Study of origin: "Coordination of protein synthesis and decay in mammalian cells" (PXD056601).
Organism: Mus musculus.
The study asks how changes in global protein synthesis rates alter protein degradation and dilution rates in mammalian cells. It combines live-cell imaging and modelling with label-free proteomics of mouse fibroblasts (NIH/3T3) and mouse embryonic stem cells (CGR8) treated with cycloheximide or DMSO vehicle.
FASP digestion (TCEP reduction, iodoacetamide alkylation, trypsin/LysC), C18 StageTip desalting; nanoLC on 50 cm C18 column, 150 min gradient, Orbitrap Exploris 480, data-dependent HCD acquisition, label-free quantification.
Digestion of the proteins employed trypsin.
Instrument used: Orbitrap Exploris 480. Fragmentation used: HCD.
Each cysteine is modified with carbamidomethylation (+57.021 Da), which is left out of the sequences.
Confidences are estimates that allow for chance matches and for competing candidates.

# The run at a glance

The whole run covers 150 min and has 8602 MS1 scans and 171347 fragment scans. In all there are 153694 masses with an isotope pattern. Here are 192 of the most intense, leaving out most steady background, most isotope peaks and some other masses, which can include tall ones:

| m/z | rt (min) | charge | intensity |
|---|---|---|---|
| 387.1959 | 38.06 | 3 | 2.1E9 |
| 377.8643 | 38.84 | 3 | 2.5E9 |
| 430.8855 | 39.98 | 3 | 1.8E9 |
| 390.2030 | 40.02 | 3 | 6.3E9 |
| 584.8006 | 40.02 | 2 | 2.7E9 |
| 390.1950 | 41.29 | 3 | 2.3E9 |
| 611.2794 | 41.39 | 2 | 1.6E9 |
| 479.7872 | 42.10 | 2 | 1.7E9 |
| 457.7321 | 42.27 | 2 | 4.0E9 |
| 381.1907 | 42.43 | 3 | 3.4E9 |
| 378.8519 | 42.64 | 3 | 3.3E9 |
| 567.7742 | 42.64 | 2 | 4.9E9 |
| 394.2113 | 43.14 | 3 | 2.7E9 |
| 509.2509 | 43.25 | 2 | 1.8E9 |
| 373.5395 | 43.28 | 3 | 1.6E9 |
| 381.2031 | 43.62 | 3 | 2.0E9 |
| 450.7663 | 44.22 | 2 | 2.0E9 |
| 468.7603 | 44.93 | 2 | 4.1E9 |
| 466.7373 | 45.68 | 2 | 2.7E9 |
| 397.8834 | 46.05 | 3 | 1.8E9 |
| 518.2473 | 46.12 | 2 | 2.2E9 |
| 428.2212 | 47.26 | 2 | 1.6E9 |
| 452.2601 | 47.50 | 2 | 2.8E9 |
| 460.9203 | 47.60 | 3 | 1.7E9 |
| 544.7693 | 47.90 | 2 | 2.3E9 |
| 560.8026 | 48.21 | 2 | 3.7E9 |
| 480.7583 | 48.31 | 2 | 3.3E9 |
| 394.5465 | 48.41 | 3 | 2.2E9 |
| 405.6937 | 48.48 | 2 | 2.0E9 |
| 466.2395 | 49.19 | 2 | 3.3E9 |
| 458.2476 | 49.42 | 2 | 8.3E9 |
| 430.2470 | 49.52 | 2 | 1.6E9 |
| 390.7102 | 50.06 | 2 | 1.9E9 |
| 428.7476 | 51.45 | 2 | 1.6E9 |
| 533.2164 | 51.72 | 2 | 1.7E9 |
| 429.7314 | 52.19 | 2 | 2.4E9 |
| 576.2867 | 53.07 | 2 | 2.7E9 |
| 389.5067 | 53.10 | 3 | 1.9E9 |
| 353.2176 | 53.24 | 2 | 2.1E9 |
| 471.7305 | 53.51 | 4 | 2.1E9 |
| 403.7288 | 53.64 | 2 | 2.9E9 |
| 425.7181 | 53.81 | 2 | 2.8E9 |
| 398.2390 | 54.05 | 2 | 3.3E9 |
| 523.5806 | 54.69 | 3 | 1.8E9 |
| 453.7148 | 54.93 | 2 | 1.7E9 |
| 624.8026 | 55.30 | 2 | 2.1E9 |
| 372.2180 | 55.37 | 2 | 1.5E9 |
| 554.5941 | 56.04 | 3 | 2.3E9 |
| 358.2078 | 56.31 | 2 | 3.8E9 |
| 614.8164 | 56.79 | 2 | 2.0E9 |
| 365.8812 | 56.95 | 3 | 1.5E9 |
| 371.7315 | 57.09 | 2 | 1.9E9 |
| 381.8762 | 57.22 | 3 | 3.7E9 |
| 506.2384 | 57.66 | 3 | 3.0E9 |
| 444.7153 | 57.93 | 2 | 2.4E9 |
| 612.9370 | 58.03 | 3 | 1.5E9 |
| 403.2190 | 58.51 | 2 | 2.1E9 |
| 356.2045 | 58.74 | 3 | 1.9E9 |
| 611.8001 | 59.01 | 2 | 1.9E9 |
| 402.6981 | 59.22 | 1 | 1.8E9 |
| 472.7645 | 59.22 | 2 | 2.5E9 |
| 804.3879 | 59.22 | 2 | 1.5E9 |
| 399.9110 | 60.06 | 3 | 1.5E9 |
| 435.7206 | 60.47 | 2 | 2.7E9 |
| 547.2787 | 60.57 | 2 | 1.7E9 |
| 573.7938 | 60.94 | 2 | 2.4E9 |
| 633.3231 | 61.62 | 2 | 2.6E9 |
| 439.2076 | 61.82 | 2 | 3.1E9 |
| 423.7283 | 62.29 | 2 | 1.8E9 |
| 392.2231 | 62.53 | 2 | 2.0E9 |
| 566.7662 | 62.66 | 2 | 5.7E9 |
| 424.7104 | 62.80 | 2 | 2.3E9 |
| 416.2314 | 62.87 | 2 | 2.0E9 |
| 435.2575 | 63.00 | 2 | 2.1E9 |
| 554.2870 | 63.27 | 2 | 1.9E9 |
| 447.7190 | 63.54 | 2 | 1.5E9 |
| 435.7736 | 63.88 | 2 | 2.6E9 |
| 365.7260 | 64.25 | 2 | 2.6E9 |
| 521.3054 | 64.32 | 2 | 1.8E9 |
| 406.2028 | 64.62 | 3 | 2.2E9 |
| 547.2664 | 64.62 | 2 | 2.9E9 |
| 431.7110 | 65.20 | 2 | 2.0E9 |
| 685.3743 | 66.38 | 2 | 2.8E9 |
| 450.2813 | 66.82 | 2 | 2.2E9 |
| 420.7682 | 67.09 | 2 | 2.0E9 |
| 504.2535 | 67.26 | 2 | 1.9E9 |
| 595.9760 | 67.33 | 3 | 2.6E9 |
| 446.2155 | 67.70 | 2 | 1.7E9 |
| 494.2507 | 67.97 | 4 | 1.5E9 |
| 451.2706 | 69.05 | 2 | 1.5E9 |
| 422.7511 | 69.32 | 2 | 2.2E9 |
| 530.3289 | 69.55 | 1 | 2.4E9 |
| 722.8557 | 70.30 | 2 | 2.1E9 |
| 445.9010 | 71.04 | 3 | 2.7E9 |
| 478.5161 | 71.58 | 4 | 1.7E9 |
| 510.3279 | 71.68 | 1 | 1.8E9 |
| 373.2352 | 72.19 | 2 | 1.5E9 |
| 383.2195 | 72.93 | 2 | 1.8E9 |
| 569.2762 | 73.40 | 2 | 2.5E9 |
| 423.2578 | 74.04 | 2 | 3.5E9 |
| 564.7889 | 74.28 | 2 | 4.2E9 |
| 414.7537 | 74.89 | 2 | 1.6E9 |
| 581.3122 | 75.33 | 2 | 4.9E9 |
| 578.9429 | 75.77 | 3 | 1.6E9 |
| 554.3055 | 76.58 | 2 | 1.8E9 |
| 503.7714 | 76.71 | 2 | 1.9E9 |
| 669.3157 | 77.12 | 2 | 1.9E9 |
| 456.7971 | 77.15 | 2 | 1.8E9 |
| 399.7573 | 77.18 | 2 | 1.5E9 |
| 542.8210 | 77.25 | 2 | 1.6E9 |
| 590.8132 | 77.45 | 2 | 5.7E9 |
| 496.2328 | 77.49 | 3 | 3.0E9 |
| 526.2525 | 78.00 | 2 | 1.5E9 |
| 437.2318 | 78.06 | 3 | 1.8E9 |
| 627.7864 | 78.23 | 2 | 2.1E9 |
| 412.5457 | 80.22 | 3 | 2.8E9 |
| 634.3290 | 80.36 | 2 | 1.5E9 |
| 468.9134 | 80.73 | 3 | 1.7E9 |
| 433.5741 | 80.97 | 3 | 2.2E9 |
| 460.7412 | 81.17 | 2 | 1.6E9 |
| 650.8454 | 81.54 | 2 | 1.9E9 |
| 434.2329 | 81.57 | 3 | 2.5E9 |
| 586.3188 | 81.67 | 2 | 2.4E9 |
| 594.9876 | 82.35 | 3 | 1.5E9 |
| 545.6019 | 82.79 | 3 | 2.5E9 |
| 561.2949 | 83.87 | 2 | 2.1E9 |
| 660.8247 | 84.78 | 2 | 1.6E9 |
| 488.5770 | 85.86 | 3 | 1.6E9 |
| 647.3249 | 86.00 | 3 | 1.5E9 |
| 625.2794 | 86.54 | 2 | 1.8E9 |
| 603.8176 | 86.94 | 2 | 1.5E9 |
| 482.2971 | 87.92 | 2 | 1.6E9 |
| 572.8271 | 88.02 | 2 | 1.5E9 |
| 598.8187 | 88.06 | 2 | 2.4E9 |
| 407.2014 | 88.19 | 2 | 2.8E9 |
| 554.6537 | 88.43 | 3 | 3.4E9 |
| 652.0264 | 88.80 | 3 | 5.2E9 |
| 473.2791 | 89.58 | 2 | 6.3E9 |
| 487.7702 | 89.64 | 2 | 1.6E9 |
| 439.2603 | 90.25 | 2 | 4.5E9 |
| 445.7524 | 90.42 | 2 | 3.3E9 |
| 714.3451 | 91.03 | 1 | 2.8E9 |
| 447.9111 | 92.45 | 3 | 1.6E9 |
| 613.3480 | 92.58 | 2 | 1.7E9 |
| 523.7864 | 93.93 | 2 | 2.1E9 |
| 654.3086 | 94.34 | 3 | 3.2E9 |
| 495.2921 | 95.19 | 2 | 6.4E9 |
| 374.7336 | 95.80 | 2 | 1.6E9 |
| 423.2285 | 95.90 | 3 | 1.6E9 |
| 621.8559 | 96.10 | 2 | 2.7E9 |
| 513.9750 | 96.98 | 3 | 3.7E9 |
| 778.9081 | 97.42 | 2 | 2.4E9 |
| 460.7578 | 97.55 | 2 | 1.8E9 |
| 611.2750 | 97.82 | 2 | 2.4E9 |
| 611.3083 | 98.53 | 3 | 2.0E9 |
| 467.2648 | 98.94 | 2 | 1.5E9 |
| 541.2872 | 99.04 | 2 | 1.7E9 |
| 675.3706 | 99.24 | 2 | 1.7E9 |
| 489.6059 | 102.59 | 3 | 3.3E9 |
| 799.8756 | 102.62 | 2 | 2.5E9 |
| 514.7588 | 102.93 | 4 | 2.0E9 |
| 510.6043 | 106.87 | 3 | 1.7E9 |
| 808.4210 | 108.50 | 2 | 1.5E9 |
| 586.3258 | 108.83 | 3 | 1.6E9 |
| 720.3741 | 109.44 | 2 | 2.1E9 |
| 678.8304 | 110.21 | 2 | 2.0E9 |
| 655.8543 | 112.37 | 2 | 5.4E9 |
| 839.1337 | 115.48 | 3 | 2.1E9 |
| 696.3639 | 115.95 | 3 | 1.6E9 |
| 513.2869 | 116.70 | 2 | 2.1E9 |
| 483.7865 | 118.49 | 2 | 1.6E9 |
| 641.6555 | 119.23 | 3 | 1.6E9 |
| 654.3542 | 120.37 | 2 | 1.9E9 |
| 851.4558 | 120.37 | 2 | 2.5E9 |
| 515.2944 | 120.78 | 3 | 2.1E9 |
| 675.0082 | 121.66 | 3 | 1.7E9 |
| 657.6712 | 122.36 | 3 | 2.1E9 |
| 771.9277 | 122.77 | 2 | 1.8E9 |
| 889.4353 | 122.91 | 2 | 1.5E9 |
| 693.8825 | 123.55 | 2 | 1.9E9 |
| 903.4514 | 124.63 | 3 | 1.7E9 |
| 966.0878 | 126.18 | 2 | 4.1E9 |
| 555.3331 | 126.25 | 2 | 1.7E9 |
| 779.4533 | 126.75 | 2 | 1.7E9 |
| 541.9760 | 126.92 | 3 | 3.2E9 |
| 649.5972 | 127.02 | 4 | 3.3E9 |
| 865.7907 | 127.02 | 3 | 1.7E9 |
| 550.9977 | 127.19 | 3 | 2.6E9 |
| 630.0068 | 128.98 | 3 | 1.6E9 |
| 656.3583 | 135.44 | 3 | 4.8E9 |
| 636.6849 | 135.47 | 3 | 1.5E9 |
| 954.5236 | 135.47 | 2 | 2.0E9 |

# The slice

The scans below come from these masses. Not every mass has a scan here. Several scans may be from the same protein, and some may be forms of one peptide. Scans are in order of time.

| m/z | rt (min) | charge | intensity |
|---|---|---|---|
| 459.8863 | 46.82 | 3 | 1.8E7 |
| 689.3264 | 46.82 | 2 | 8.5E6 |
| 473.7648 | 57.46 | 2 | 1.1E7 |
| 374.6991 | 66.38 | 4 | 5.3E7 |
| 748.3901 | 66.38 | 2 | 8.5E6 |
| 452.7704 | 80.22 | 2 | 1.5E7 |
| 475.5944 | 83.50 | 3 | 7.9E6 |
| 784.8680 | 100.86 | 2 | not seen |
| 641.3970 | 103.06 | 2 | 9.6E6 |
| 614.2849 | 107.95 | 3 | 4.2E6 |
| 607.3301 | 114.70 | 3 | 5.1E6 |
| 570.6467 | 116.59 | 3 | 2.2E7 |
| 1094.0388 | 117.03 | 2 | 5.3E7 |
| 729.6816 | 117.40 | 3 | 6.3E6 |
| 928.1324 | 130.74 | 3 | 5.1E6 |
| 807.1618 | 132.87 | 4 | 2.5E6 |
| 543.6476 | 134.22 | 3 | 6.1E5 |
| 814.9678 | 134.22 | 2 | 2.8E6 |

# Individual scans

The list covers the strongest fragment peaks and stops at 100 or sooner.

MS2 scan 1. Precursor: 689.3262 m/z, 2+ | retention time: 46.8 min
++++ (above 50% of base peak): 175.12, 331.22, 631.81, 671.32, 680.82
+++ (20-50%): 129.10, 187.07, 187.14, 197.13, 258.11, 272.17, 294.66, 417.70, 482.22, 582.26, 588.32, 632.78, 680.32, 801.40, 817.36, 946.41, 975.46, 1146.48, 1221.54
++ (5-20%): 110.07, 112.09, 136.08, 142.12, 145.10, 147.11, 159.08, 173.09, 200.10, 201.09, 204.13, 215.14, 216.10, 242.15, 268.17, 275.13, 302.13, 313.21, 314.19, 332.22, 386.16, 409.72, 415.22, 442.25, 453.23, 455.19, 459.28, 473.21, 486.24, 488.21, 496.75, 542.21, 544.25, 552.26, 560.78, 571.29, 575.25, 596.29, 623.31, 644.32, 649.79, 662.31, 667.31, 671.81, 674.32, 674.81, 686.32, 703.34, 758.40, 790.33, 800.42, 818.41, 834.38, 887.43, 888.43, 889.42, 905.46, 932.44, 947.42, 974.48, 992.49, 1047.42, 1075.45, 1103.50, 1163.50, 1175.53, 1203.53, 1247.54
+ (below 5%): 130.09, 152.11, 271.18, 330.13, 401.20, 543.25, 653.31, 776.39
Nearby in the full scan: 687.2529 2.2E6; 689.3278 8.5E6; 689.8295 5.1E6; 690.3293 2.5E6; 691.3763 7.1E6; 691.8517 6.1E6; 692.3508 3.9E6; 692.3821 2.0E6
Peak identities: 175.12 -> y1; 331.22 -> y2; 459.28 -> y3; 588.32 -> y4; 703.34 -> y5; 834.38 -> y6; 417.70 -> y6++; 482.22 -> y7++; 1163.50 -> y9; 582.26 -> y9++; 632.78 -> y10++; 215.14 -> b2; 415.22 -> b4; 544.25 -> b5; 790.33 -> b7; 1047.42 -> b9; 1203.53 -> b10; 313.21 -> y2-H2O; 314.19 -> y2-NH3; 442.25 -> y3-NH3; 571.29 -> y4-NH3; 686.32 -> y5-NH3; 817.36 -> y6-NH3; 946.41 -> y7-NH3; 473.21 -> y7-H2O++; 1075.45 -> y8-NH3; 1146.48 -> y9-NH3; 1247.54 -> y10-NH3; 197.13 -> b2-H2O; 268.17 -> b3-H2O; 187.14 -> a2; 1175.53 -> a10; 680.32 -> precursor-H2O++; 680.82 -> precursor-NH3++; 145.10 -> internal TA-CO; 173.09 -> internal TA; 201.09 -> internal AE; 258.11 -> internal EQ; 302.13 -> internal TAE; 112.09 -> immonium R-NH3
Plausible peptides:
* LTAEEMDEQRR | 0.99

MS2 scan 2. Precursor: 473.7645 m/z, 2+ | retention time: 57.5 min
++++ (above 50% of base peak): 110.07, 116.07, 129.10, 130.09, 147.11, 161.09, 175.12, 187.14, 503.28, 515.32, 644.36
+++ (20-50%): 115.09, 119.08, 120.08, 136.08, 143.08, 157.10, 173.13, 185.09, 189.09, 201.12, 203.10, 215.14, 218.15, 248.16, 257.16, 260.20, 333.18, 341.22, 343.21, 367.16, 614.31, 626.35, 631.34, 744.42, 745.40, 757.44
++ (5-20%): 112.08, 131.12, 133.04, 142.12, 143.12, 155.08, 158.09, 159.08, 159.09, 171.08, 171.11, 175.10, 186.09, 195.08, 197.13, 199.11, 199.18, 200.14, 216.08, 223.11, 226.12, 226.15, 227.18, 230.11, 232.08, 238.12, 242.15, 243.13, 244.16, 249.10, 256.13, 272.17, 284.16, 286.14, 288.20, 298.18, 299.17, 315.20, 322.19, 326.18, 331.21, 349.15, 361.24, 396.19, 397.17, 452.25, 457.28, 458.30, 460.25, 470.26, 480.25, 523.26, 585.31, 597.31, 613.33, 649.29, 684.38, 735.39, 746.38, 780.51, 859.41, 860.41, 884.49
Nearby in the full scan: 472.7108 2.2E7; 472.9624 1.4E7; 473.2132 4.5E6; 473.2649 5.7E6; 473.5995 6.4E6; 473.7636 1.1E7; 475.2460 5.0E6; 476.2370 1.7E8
Peak identities: 147.11 -> y1; 218.15 -> y2; 333.18 -> y3; 503.28 -> y5; 631.34 -> y6; 744.42 -> y7; 203.10 -> b2; 129.10 -> y1-H2O; 130.09 -> y1-NH3; 200.14 -> y2-H2O; 201.12 -> y2-NH3; 613.33 -> y6-H2O; 614.31 -> y6-NH3; 185.09 -> b2-H2O; 298.18 -> b3-H2O; 175.10 -> a2; 286.14 -> internal GLD; 299.17 -> internal LQG
Plausible peptides:
* TTLQGLDAK | 0.99
Likely co-fragmented peptide: ITQACMEGHDFHEGVR (4+), giving 215.14 -> b2; 331.21 -> y3; 460.25 -> y4; 597.31 -> y5; 859.41 -> y7

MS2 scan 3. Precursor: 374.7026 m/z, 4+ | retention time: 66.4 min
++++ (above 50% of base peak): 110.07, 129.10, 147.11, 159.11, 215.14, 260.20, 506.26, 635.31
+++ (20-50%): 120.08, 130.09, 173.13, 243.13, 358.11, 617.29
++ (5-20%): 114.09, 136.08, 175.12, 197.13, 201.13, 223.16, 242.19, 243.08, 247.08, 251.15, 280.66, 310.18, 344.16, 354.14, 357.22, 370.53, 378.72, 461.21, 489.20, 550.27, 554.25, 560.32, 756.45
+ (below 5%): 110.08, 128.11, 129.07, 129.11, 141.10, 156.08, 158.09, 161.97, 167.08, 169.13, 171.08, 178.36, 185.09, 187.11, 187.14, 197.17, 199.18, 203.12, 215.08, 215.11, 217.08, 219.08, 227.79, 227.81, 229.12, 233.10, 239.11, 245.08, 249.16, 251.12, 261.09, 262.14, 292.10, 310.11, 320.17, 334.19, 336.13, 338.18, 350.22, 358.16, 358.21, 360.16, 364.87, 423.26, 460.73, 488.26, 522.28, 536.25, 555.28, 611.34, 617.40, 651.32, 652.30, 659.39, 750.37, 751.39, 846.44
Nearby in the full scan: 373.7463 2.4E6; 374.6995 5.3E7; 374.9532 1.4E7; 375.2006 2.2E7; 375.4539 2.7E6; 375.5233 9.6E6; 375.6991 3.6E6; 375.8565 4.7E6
Peak identities: 147.11 -> y1; 310.18 -> y2; 423.26 -> y3; 560.32 -> y4; 280.66 -> y4++; 659.39 -> y5; 756.45 -> y6; 378.72 -> y6++; 555.28 -> y9++; 370.53 -> y9+++; 187.11 -> b2; 129.10 -> y1-H2O; 130.09 -> y1-NH3; 506.26 -> b5-H2O; 159.11 -> a2; 320.17 -> internal SIH-H2O; 334.19 -> internal PVH; 336.13 -> internal HTD-H2O; 338.18 -> internal SIH; 350.22 -> internal VHI; 354.14 -> internal HTD; 110.07 -> immonium H; 136.08 -> immonium Y
Plausible peptides:
* SVSIHTDPVHIYK | 0.99

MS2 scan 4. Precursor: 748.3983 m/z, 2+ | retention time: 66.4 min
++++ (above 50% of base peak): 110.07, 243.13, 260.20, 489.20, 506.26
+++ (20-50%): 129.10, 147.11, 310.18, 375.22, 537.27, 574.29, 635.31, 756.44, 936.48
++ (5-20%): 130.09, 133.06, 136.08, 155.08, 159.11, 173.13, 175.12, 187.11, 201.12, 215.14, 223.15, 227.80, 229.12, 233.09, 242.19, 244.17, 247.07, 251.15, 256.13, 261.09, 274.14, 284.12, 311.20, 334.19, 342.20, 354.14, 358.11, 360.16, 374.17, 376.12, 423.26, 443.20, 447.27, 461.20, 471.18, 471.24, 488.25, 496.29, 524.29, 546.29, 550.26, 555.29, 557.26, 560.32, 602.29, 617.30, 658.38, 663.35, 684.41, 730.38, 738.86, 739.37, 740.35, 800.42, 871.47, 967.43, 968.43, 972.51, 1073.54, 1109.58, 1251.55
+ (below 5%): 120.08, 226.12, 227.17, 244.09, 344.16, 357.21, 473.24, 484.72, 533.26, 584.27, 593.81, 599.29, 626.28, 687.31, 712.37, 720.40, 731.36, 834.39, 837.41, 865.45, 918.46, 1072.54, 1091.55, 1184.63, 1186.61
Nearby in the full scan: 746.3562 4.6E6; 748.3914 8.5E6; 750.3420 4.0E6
Same neutral mass as scan 3, at another charge and at about the same time. Shared peaks include that scan's b2, y1, y2, y3, y4, y6 and y9++.
Peak identities: 147.11 -> y1; 310.18 -> y2; 423.26 -> y3; 560.32 -> y4; 756.44 -> y6; 871.47 -> y7; 972.51 -> y8; 1109.58 -> y9; 555.29 -> y9++; 187.11 -> b2; 274.14 -> b3; 524.29 -> b5; 740.35 -> b7; 837.41 -> b8; 936.48 -> b9; 1073.54 -> b10; 537.27 -> b10++; 593.81 -> b11++; 129.10 -> y1-H2O; 130.09 -> y1-NH3; 1091.55 -> y9-H2O; 256.13 -> b3-H2O; 918.46 -> b9-H2O; 159.11 -> a2; 496.29 -> a5; 712.37 -> a7; 334.19 -> internal PVH; 354.14 -> internal HTD; 447.27 -> internal PVHI; 110.07 -> immonium H; 136.08 -> immonium Y
Plausible peptides:
* SVSIHTDPVHIYK | 0.99

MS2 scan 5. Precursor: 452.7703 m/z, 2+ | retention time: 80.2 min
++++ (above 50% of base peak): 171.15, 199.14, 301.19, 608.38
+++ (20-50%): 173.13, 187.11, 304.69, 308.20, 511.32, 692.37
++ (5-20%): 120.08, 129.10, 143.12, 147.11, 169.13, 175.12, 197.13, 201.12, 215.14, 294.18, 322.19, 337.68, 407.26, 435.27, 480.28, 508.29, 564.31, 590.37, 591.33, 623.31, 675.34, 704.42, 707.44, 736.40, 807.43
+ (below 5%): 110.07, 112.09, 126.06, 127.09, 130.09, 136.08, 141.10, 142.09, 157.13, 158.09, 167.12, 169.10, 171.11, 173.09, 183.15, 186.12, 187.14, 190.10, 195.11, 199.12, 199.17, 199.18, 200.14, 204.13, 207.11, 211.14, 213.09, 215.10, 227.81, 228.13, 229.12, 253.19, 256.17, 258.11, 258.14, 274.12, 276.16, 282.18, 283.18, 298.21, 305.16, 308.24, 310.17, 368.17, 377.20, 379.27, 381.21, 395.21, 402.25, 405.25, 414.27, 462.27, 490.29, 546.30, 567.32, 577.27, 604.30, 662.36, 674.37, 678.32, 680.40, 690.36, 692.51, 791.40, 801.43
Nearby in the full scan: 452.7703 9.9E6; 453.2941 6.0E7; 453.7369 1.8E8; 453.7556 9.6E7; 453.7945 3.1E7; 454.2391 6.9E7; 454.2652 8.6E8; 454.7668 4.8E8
Peak identities: 147.11 -> y1; 276.16 -> y2; 377.20 -> y3; 490.29 -> y4; 591.33 -> y5; 704.42 -> y6; 201.12 -> b2; 129.10 -> y1-H2O; 130.09 -> y1-NH3; 258.14 -> y2-H2O; 173.13 -> a2
Plausible peptides:
* SLLTLTEK | 0.90
Likely co-fragmented peptide: VVVPPLPGK (2+), giving 199.14 -> b2; 204.13 -> y2; 298.21 -> b3; 301.19 -> y3; 414.27 -> y4; 511.32 -> y5; 608.38 -> y6; 707.44 -> y7

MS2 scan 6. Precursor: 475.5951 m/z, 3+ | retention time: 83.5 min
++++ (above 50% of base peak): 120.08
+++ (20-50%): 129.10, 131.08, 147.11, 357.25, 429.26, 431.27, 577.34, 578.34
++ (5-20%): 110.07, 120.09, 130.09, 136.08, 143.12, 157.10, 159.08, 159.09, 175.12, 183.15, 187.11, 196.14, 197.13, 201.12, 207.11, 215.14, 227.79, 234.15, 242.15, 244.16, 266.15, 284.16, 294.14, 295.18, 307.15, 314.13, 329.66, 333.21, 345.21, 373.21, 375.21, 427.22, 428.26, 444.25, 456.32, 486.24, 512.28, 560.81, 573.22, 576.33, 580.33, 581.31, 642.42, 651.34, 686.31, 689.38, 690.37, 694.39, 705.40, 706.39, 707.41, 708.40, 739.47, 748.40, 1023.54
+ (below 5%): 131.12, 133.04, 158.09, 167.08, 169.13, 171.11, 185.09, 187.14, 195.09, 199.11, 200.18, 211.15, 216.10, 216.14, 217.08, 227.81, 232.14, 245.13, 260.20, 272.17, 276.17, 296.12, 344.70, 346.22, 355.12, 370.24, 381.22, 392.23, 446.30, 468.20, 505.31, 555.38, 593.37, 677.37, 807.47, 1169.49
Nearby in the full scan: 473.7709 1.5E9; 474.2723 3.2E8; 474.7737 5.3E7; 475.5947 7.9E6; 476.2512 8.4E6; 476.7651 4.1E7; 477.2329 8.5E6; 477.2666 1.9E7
Peak identities: 147.11 -> y1; 260.20 -> y2; 357.25 -> y3; 456.32 -> y4; 555.38 -> y5; 642.42 -> y6; 739.47 -> y7; 370.24 -> y7++; 171.11 -> b2; 468.20 -> b4; 686.31 -> b6; 129.10 -> y1-H2O; 130.09 -> y1-NH3; 143.12 -> a2; 266.15 -> internal PSV-H2O; 284.16 -> internal PSV; 355.12 -> internal GHC; 593.37 -> internal PSVVPL; 110.07 -> immonium H; 120.08 -> immonium F; 133.04 -> immonium C(cam)
Plausible peptides:
* LGHCFAPSVVPLK | 0.99

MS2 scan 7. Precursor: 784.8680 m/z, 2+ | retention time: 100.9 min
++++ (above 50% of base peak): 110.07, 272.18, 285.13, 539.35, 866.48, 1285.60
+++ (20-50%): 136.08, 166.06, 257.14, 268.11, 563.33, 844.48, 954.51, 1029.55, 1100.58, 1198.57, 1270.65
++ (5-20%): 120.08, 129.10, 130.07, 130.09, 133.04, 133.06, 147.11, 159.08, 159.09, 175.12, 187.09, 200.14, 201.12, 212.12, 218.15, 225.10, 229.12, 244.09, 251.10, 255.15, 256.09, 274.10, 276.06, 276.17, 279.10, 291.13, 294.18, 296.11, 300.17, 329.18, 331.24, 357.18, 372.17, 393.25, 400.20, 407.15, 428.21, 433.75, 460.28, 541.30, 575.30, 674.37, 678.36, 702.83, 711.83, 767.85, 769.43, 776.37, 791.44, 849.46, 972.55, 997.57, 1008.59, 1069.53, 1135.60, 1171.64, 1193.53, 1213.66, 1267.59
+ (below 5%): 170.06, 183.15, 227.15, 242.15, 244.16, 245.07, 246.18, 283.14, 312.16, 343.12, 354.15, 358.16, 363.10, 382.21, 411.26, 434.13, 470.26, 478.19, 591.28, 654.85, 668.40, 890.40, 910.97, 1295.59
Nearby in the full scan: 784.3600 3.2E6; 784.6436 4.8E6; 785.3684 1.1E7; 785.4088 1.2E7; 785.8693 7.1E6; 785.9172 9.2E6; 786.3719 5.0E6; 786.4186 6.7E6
Peak identities: 147.11 -> y1; 218.15 -> y2; 331.24 -> y3; 460.28 -> y4; 575.30 -> y5; 674.37 -> y6; 844.48 -> y8; 972.55 -> y9; 1135.60 -> y10; 159.08 -> b2; 274.10 -> b3; 434.13 -> b4; 129.10 -> y1-H2O; 130.09 -> y1-NH3; 201.12 -> y2-NH3; 256.09 -> b3-H2O; 133.04 -> immonium C(cam); 136.08 -> immonium Y
Plausible peptides:
* ASDCYQGLVDELAK | 0.90

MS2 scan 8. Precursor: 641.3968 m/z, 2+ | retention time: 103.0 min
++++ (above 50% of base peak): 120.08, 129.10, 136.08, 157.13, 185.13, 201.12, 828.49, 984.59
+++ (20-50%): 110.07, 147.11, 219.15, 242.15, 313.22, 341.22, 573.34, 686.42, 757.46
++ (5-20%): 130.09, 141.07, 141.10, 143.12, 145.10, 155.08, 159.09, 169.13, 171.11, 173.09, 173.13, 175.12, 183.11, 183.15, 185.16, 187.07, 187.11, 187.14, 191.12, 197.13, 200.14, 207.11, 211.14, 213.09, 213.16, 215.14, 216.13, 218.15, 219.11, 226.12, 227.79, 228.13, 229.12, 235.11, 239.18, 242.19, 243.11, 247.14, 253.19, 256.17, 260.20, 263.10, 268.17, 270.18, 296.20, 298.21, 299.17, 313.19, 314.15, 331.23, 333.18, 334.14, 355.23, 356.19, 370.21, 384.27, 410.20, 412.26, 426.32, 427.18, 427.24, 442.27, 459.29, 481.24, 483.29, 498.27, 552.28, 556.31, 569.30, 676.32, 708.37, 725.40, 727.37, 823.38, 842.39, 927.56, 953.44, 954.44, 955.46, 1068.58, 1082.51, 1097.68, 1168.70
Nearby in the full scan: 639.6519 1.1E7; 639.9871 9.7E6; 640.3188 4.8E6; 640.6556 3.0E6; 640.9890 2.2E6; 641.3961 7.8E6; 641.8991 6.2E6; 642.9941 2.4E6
Peak identities: 147.11 -> y1; 260.20 -> y2; 331.23 -> y3; 459.29 -> y4; 573.34 -> y5; 686.42 -> y6; 757.46 -> y7; 828.49 -> y8; 927.56 -> y9; 984.59 -> y10; 1097.68 -> y11; 1168.70 -> y12; 185.13 -> b2; 298.21 -> b3; 355.23 -> b4; 129.10 -> y1-H2O; 130.09 -> y1-NH3; 242.19 -> y2-H2O; 313.22 -> y3-H2O; 442.27 -> y4-NH3; 556.31 -> y5-NH3; 157.13 -> a2; 228.13 -> internal GVA; 242.15 -> internal ALG; 256.17 -> internal AAI; 270.18 -> internal LGV; 299.17 -> internal AIN; 313.19 -> internal QAI; 314.15 -> internal NQA; 341.22 -> internal ALGV; 356.19 -> internal INQ; 370.21 -> internal AAIN
Plausible peptides:
* IALGVAAINQAIK | 0.99

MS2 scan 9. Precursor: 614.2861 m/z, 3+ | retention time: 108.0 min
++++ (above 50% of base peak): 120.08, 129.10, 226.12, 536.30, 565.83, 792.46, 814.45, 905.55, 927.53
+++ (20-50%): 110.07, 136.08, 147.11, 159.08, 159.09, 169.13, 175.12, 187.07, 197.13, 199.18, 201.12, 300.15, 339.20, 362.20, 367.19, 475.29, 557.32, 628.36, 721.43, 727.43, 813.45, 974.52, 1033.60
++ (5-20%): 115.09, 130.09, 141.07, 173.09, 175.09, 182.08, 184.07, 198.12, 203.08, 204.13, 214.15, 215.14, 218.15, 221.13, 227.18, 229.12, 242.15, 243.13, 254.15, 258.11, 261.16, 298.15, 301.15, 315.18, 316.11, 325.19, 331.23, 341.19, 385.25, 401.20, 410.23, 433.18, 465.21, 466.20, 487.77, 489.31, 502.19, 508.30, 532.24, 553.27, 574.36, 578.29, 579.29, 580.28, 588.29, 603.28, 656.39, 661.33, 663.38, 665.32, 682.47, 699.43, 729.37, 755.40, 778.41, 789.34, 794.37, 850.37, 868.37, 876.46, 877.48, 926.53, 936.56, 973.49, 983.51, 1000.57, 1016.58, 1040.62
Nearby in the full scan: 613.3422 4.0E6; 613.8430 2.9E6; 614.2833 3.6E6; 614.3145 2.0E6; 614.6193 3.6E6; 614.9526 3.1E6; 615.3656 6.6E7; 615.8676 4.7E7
Peak identities: none made
Plausible peptides: none found

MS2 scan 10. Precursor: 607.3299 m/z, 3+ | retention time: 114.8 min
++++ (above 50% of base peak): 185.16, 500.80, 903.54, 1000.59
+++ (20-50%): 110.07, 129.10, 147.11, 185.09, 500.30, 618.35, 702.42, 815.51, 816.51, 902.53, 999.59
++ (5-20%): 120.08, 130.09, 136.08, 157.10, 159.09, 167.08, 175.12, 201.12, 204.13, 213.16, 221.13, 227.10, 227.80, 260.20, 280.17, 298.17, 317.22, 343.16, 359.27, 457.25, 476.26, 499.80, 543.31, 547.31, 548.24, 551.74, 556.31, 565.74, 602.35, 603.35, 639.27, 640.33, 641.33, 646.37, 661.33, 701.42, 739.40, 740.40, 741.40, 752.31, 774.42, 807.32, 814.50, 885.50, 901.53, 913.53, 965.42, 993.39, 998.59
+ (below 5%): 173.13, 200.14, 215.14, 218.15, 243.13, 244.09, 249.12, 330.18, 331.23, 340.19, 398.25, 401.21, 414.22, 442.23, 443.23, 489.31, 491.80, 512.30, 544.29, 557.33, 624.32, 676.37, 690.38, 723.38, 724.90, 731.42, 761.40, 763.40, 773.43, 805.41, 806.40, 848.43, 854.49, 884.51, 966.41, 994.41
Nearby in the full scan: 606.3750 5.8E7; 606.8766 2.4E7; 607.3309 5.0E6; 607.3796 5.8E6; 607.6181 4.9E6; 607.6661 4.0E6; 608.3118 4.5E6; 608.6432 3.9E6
Peak identities: 147.11 -> y1; 218.15 -> y2; 331.23 -> y3; 547.31 -> y5; 618.35 -> y6; 731.42 -> y7; 723.38 -> y14++; 676.37 -> b6; 805.41 -> b7; 129.10 -> y1-H2O; 130.09 -> y1-NH3; 200.14 -> y2-H2O; 201.12 -> y2-NH3; 443.23 -> y9-NH3++; 330.18 -> b6-NH3++; 120.08 -> immonium F
Plausible peptides:
* VKFTAEELGNIASELAK | 0.90
Likely co-fragmented peptide: VLPSIVNEVLK (2+), giving 213.16 -> b2; 260.20 -> y2; 359.27 -> y3; 701.42 -> y6; 814.50 -> y7; 901.53 -> y8; 998.59 -> y9

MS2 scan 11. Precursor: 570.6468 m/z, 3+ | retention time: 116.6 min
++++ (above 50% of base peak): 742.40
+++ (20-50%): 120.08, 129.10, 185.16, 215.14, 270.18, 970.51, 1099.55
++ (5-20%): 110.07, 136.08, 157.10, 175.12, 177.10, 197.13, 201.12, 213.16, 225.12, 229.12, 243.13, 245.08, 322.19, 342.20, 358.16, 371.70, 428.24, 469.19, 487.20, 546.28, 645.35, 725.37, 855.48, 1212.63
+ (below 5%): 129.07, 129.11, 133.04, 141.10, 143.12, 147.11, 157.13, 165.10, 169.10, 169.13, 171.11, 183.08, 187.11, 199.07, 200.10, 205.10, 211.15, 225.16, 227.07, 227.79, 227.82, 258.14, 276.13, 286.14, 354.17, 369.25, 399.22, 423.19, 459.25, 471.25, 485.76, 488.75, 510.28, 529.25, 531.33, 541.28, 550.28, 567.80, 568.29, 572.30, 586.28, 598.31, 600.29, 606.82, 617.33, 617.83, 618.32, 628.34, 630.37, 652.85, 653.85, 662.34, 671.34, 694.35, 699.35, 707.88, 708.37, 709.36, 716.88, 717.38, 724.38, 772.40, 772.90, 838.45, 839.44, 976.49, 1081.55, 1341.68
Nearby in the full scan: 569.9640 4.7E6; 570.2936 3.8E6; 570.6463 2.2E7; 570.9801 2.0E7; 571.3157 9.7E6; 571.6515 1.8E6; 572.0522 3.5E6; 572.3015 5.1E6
Peak identities: 175.12 -> y1; 322.19 -> y2; 459.25 -> y3; 546.28 -> y4; 645.35 -> y5; 742.40 -> y6; 371.70 -> y6++; 855.48 -> y7; 428.24 -> y7++; 970.51 -> y8; 485.76 -> y8++; 1099.55 -> y9; 550.28 -> y9++; 1212.63 -> y10; 606.82 -> y10++; 1341.68 -> y11; 671.34 -> y11++; 157.10 -> b2; 270.18 -> b3; 369.25 -> b4; 529.25 -> y4-NH3; 724.38 -> y6-H2O; 725.37 -> y6-NH3; 838.45 -> y7-NH3; 1081.55 -> y9-H2O; 541.28 -> y9-H2O++; 598.31 -> y10-NH3++; 662.34 -> y11-H2O++; 129.10 -> a2; 169.10 -> internal VS-H2O; 169.13 -> internal PV-CO; 185.16 -> internal VL-CO; 187.11 -> internal VS; 197.13 -> internal PV; 201.12 -> internal VE-CO; 211.15 -> internal LP; 213.16 -> internal VL; 215.14 -> internal EI-CO; 225.12 -> internal EI-H2O; 227.07 -> internal ED-H2O; 229.12 -> internal VE; 243.13 -> internal EI; 245.08 -> internal ED; 342.20 -> internal LVE; 358.16 -> internal IED; 471.25 -> internal VEIE; 487.20 -> internal EIED; 568.29 -> internal PVSHF; 110.07 -> immonium H; 120.08 -> immonium F; 129.11 -> immonium R
Plausible peptides:
* GVLVEIEDLPVSHFR | 0.99

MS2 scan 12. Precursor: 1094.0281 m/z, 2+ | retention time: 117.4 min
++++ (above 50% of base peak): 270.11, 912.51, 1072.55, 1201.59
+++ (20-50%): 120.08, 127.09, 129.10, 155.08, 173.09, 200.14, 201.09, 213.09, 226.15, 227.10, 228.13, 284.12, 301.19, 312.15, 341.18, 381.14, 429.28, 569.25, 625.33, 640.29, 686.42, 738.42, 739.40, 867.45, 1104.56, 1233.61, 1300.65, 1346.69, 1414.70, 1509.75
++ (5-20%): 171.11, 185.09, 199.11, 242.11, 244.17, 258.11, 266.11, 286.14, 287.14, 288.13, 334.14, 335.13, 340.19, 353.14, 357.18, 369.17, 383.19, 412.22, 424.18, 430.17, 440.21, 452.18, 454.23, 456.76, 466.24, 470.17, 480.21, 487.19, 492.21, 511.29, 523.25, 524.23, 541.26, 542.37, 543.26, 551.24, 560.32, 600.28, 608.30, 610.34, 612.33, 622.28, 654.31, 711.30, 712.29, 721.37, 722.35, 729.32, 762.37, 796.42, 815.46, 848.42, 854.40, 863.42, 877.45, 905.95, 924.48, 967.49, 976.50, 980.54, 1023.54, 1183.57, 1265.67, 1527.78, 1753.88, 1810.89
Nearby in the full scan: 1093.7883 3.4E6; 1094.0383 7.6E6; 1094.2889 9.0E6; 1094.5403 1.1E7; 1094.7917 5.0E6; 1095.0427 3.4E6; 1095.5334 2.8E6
Peak identities: 560.32 -> y4; 762.37 -> y6; 863.42 -> y7; 976.50 -> y8; 1104.56 -> y9; 1233.61 -> y10; 1346.69 -> y11; 1509.75 -> y12; 848.42 -> y13++; 492.21 -> b5; 129.10 -> y1-H2O; 608.30 -> y10-H2O++; 288.13 -> b3-H2O; 120.08 -> immonium F
Plausible peptides:
* GTFADWYLEQLTSDREQK | 0.90

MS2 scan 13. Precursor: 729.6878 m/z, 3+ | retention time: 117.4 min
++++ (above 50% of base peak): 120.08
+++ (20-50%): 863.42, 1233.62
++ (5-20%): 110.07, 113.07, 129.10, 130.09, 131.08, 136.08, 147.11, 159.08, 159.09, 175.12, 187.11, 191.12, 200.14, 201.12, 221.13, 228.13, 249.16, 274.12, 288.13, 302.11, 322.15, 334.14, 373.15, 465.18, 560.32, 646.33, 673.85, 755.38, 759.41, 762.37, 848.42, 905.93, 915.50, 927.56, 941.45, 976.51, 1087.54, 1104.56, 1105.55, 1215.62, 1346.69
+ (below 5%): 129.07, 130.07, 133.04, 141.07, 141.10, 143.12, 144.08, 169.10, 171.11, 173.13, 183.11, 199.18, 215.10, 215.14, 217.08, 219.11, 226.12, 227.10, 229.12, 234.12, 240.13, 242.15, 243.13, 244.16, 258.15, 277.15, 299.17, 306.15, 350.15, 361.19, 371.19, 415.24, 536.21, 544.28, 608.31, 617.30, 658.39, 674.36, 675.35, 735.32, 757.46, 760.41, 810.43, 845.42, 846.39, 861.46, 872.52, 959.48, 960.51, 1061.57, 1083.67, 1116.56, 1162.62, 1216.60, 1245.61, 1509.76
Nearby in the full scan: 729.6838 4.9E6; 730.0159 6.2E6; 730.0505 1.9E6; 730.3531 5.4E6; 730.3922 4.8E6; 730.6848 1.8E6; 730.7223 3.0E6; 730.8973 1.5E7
Same neutral mass as scan 12, in a different charge state and at about the same time. Shared peaks include scan 12's y6, y7, y8, y9, y10, y11, y12 and y13++.
Peak identities: 147.11 -> y1; 560.32 -> y4; 675.35 -> y5; 762.37 -> y6; 863.42 -> y7; 976.51 -> y8; 1104.56 -> y9; 1233.62 -> y10; 617.30 -> y10++; 1346.69 -> y11; 673.85 -> y11++; 1509.76 -> y12; 755.38 -> y12++; 848.42 -> y13++; 905.93 -> y14++; 941.45 -> y15++; 159.08 -> b2; 306.15 -> b3; 129.10 -> y1-H2O; 130.09 -> y1-NH3; 258.15 -> y2-NH3; 845.42 -> y7-H2O; 846.39 -> y7-NH3; 959.48 -> y8-NH3; 1087.54 -> y9-NH3; 141.07 -> b2-H2O; 288.13 -> b3-H2O; 131.08 -> a2; 191.12 -> internal FA-CO; 215.14 -> internal LT; 219.11 -> internal FA; 242.15 -> internal QL; 243.13 -> internal LE; 249.16 -> internal YL-CO; 274.12 -> internal DW-CO; 277.15 -> internal YL; 302.11 -> internal DW; 322.15 -> internal WY-CO; 334.14 -> internal FAD; 350.15 -> internal WY; 371.19 -> internal LEQ; 373.15 -> internal ADW; 465.18 -> internal DWY; 536.21 -> internal ADWY; 120.08 -> immonium F; 136.08 -> immonium Y; 159.09 -> immonium W
Plausible peptides:
* GTFADWYLEQLTSDREQK | 0.90

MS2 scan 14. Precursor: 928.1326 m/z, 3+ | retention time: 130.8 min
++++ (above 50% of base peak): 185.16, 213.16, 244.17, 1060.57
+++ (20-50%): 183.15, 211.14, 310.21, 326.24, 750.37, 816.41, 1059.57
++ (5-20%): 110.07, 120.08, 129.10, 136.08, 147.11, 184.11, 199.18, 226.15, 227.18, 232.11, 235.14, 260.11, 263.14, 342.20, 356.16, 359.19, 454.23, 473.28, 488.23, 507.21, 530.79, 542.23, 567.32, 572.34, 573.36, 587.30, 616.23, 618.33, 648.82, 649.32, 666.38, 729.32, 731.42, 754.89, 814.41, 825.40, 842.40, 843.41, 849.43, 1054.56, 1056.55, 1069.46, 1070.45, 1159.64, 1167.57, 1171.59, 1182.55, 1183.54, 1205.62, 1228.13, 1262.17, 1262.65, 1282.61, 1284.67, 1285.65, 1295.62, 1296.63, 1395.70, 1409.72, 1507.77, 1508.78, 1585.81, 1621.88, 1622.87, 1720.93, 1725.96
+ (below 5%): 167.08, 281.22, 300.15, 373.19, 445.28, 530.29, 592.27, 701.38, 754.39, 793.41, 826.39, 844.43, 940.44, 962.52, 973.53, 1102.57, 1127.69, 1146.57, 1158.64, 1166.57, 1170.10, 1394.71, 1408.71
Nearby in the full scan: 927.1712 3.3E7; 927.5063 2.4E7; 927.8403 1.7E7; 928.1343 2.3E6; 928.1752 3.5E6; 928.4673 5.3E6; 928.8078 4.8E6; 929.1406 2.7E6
Peak identities: 618.33 -> y6; 973.53 -> y9; 1102.57 -> y10; 1585.81 -> y15; 793.41 -> y15++; 1170.10 -> y21++; 1205.62 -> y22++; 1262.17 -> y23++; 260.11 -> b2; 373.19 -> b3; 1285.65 -> y12-NH3; 356.16 -> b3-NH3; 542.23 -> b5-NH3; 232.11 -> a2; 110.07 -> immonium H; 120.08 -> immonium F
Plausible peptides:
* QMLADLIQFHPGESLEEILTSSAPR | 0.90

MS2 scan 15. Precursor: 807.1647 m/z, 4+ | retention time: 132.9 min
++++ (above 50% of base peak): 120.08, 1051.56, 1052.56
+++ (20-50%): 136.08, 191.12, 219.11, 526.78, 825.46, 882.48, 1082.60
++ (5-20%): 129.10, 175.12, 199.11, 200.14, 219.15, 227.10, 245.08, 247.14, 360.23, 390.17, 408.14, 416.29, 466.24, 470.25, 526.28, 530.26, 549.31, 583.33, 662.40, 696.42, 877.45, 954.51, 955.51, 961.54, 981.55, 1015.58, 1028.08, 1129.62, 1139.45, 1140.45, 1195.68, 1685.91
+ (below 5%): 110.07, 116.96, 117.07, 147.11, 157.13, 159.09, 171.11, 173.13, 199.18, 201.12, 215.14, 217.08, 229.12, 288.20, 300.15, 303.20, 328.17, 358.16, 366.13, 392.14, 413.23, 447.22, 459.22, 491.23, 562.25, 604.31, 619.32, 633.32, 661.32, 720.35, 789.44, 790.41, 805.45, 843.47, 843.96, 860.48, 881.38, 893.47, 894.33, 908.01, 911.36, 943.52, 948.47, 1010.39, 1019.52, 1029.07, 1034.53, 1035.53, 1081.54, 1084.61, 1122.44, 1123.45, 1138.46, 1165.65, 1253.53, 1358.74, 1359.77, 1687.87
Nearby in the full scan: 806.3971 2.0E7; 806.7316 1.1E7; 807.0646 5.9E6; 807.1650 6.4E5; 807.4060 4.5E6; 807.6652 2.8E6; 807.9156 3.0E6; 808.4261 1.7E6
Peak identities: 175.12 -> y1; 413.23 -> y3; 470.25 -> y4; 583.33 -> y5; 696.42 -> y6; 825.46 -> y7; 882.48 -> y8; 981.55 -> y9; 1082.60 -> y10; 1195.68 -> y11; 1358.74 -> y12; 1685.91 -> y15; 1028.08 -> y19++; 219.11 -> b2; 447.22 -> b4; 191.12 -> a2; 300.15 -> internal AID; 328.17 -> internal PMV; 358.16 -> internal IDE; 366.13 -> internal YSD; 408.14 -> internal DEY; 491.23 -> internal PMVY; 110.07 -> immonium H; 120.08 -> immonium F; 136.08 -> immonium Y
Plausible peptides:
* FAIDEYSDMVAVAKPMVYITVGELIGTHR | 0.99
Likely co-fragmented peptide: VFIMDNCEELIPEYLNFIR (3+), giving 247.14 -> b2; 288.20 -> y2; 549.31 -> y4; 662.40 -> y5; 954.51 -> y7; 1051.56 -> y8; 1138.46 -> b9

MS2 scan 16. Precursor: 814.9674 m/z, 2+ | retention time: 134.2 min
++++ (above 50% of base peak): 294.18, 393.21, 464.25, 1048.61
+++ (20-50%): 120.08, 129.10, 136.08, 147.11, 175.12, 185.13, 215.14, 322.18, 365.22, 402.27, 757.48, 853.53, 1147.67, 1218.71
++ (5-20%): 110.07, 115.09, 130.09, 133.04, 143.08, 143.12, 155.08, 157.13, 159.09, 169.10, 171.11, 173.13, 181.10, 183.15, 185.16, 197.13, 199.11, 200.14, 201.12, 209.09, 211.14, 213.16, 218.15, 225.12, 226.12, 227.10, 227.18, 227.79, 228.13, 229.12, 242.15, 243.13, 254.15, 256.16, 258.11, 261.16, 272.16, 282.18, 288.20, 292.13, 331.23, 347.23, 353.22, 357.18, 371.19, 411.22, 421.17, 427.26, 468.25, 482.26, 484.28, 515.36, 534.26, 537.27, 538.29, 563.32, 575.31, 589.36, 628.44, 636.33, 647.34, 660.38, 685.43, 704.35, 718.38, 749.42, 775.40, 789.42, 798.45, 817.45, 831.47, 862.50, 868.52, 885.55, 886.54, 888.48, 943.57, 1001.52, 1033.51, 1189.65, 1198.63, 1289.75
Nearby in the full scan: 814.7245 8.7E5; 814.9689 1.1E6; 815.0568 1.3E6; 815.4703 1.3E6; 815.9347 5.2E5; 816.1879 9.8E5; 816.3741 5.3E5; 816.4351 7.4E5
Peak identities: 147.11 -> y1; 218.15 -> y2; 331.23 -> y3; 402.27 -> y4; 515.36 -> y5; 628.44 -> y6; 757.48 -> y7; 885.55 -> y8; 1048.61 -> y9; 1147.67 -> y10; 1218.71 -> y11; 1289.75 -> y12; 227.10 -> b2; 411.22 -> b4; 482.26 -> b5; 129.10 -> y1-H2O; 130.09 -> y1-NH3; 200.14 -> y2-H2O; 201.12 -> y2-NH3; 868.52 -> y8-NH3; 209.09 -> b2-H2O; 322.18 -> b3-H2O; 393.21 -> b4-H2O; 464.25 -> b5-H2O; 563.32 -> b6-H2O; 199.11 -> a2; 242.15 -> internal AAV; 256.16 -> internal LAA; 282.18 -> internal PLA; 371.19 -> internal QEL; 421.17 -> internal YQE; 484.28 -> internal QELL; 534.26 -> internal YQEL; 136.08 -> immonium Y
Plausible peptides:
* EPLAAVYQELLALAK | 0.99

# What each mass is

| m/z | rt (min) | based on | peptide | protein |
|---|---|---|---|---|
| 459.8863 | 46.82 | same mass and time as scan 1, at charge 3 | LTAEEMDEQRR | Iqgap3 |
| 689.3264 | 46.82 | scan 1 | LTAEEMDEQRR | Iqgap3 |
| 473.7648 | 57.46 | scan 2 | TTLQGLDAK | Iqgap3 |
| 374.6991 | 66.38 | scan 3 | SVSIHTDPVHIYK | Iqgap3 |
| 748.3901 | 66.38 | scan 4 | SVSIHTDPVHIYK | Iqgap3 |
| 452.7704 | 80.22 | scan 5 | SLLTLTEK | Iqgap3 |
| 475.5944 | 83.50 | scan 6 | LGHCFAPSVVPLK | Iqgap3 |
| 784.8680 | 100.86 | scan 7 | ASDCYQGLVDELAK | Iqgap3 |
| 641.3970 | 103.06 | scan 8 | IALGVAAINQAIK | Iqgap3 |
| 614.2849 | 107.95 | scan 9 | unassigned | - |
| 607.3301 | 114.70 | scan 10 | VKFTAEELGNIASELAK | Iqgap3 |
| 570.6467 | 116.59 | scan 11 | GVLVEIEDLPVSHFR | Iqgap3 |
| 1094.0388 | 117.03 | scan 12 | GTFADWYLEQLTSDREQK | Iqgap3 |
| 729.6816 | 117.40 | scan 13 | GTFADWYLEQLTSDREQK | Iqgap3 |
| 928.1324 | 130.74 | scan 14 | QMLADLIQFHPGESLEEILTSSAPR | Iqgap3 |
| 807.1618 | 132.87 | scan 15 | FAIDEYSDMVAVAKPMVYITVGELIGTHR | Iqgap3 |
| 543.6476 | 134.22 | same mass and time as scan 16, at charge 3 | EPLAAVYQELLALAK | Iqgap3 |
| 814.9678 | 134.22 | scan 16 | EPLAAVYQELLALAK | Iqgap3 |

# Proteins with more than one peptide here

- Scans 1, 2, 3, 4, 5, 6, 7, 8, 10, 11, 12, 13, 14, 15 and 16: 13 peptides of IQ motif containing GTPase activating protein 3 (Iqgap3, F8VQ29). These scans cover residues 16-26, 71-83, 165-181, 242-256, 328-345, 610-622, 1069-1081, 1122-1129, 1264-1292, 1372-1396, 1456-1469, 1490-1498 and 1547-1561 of its 1632 residues.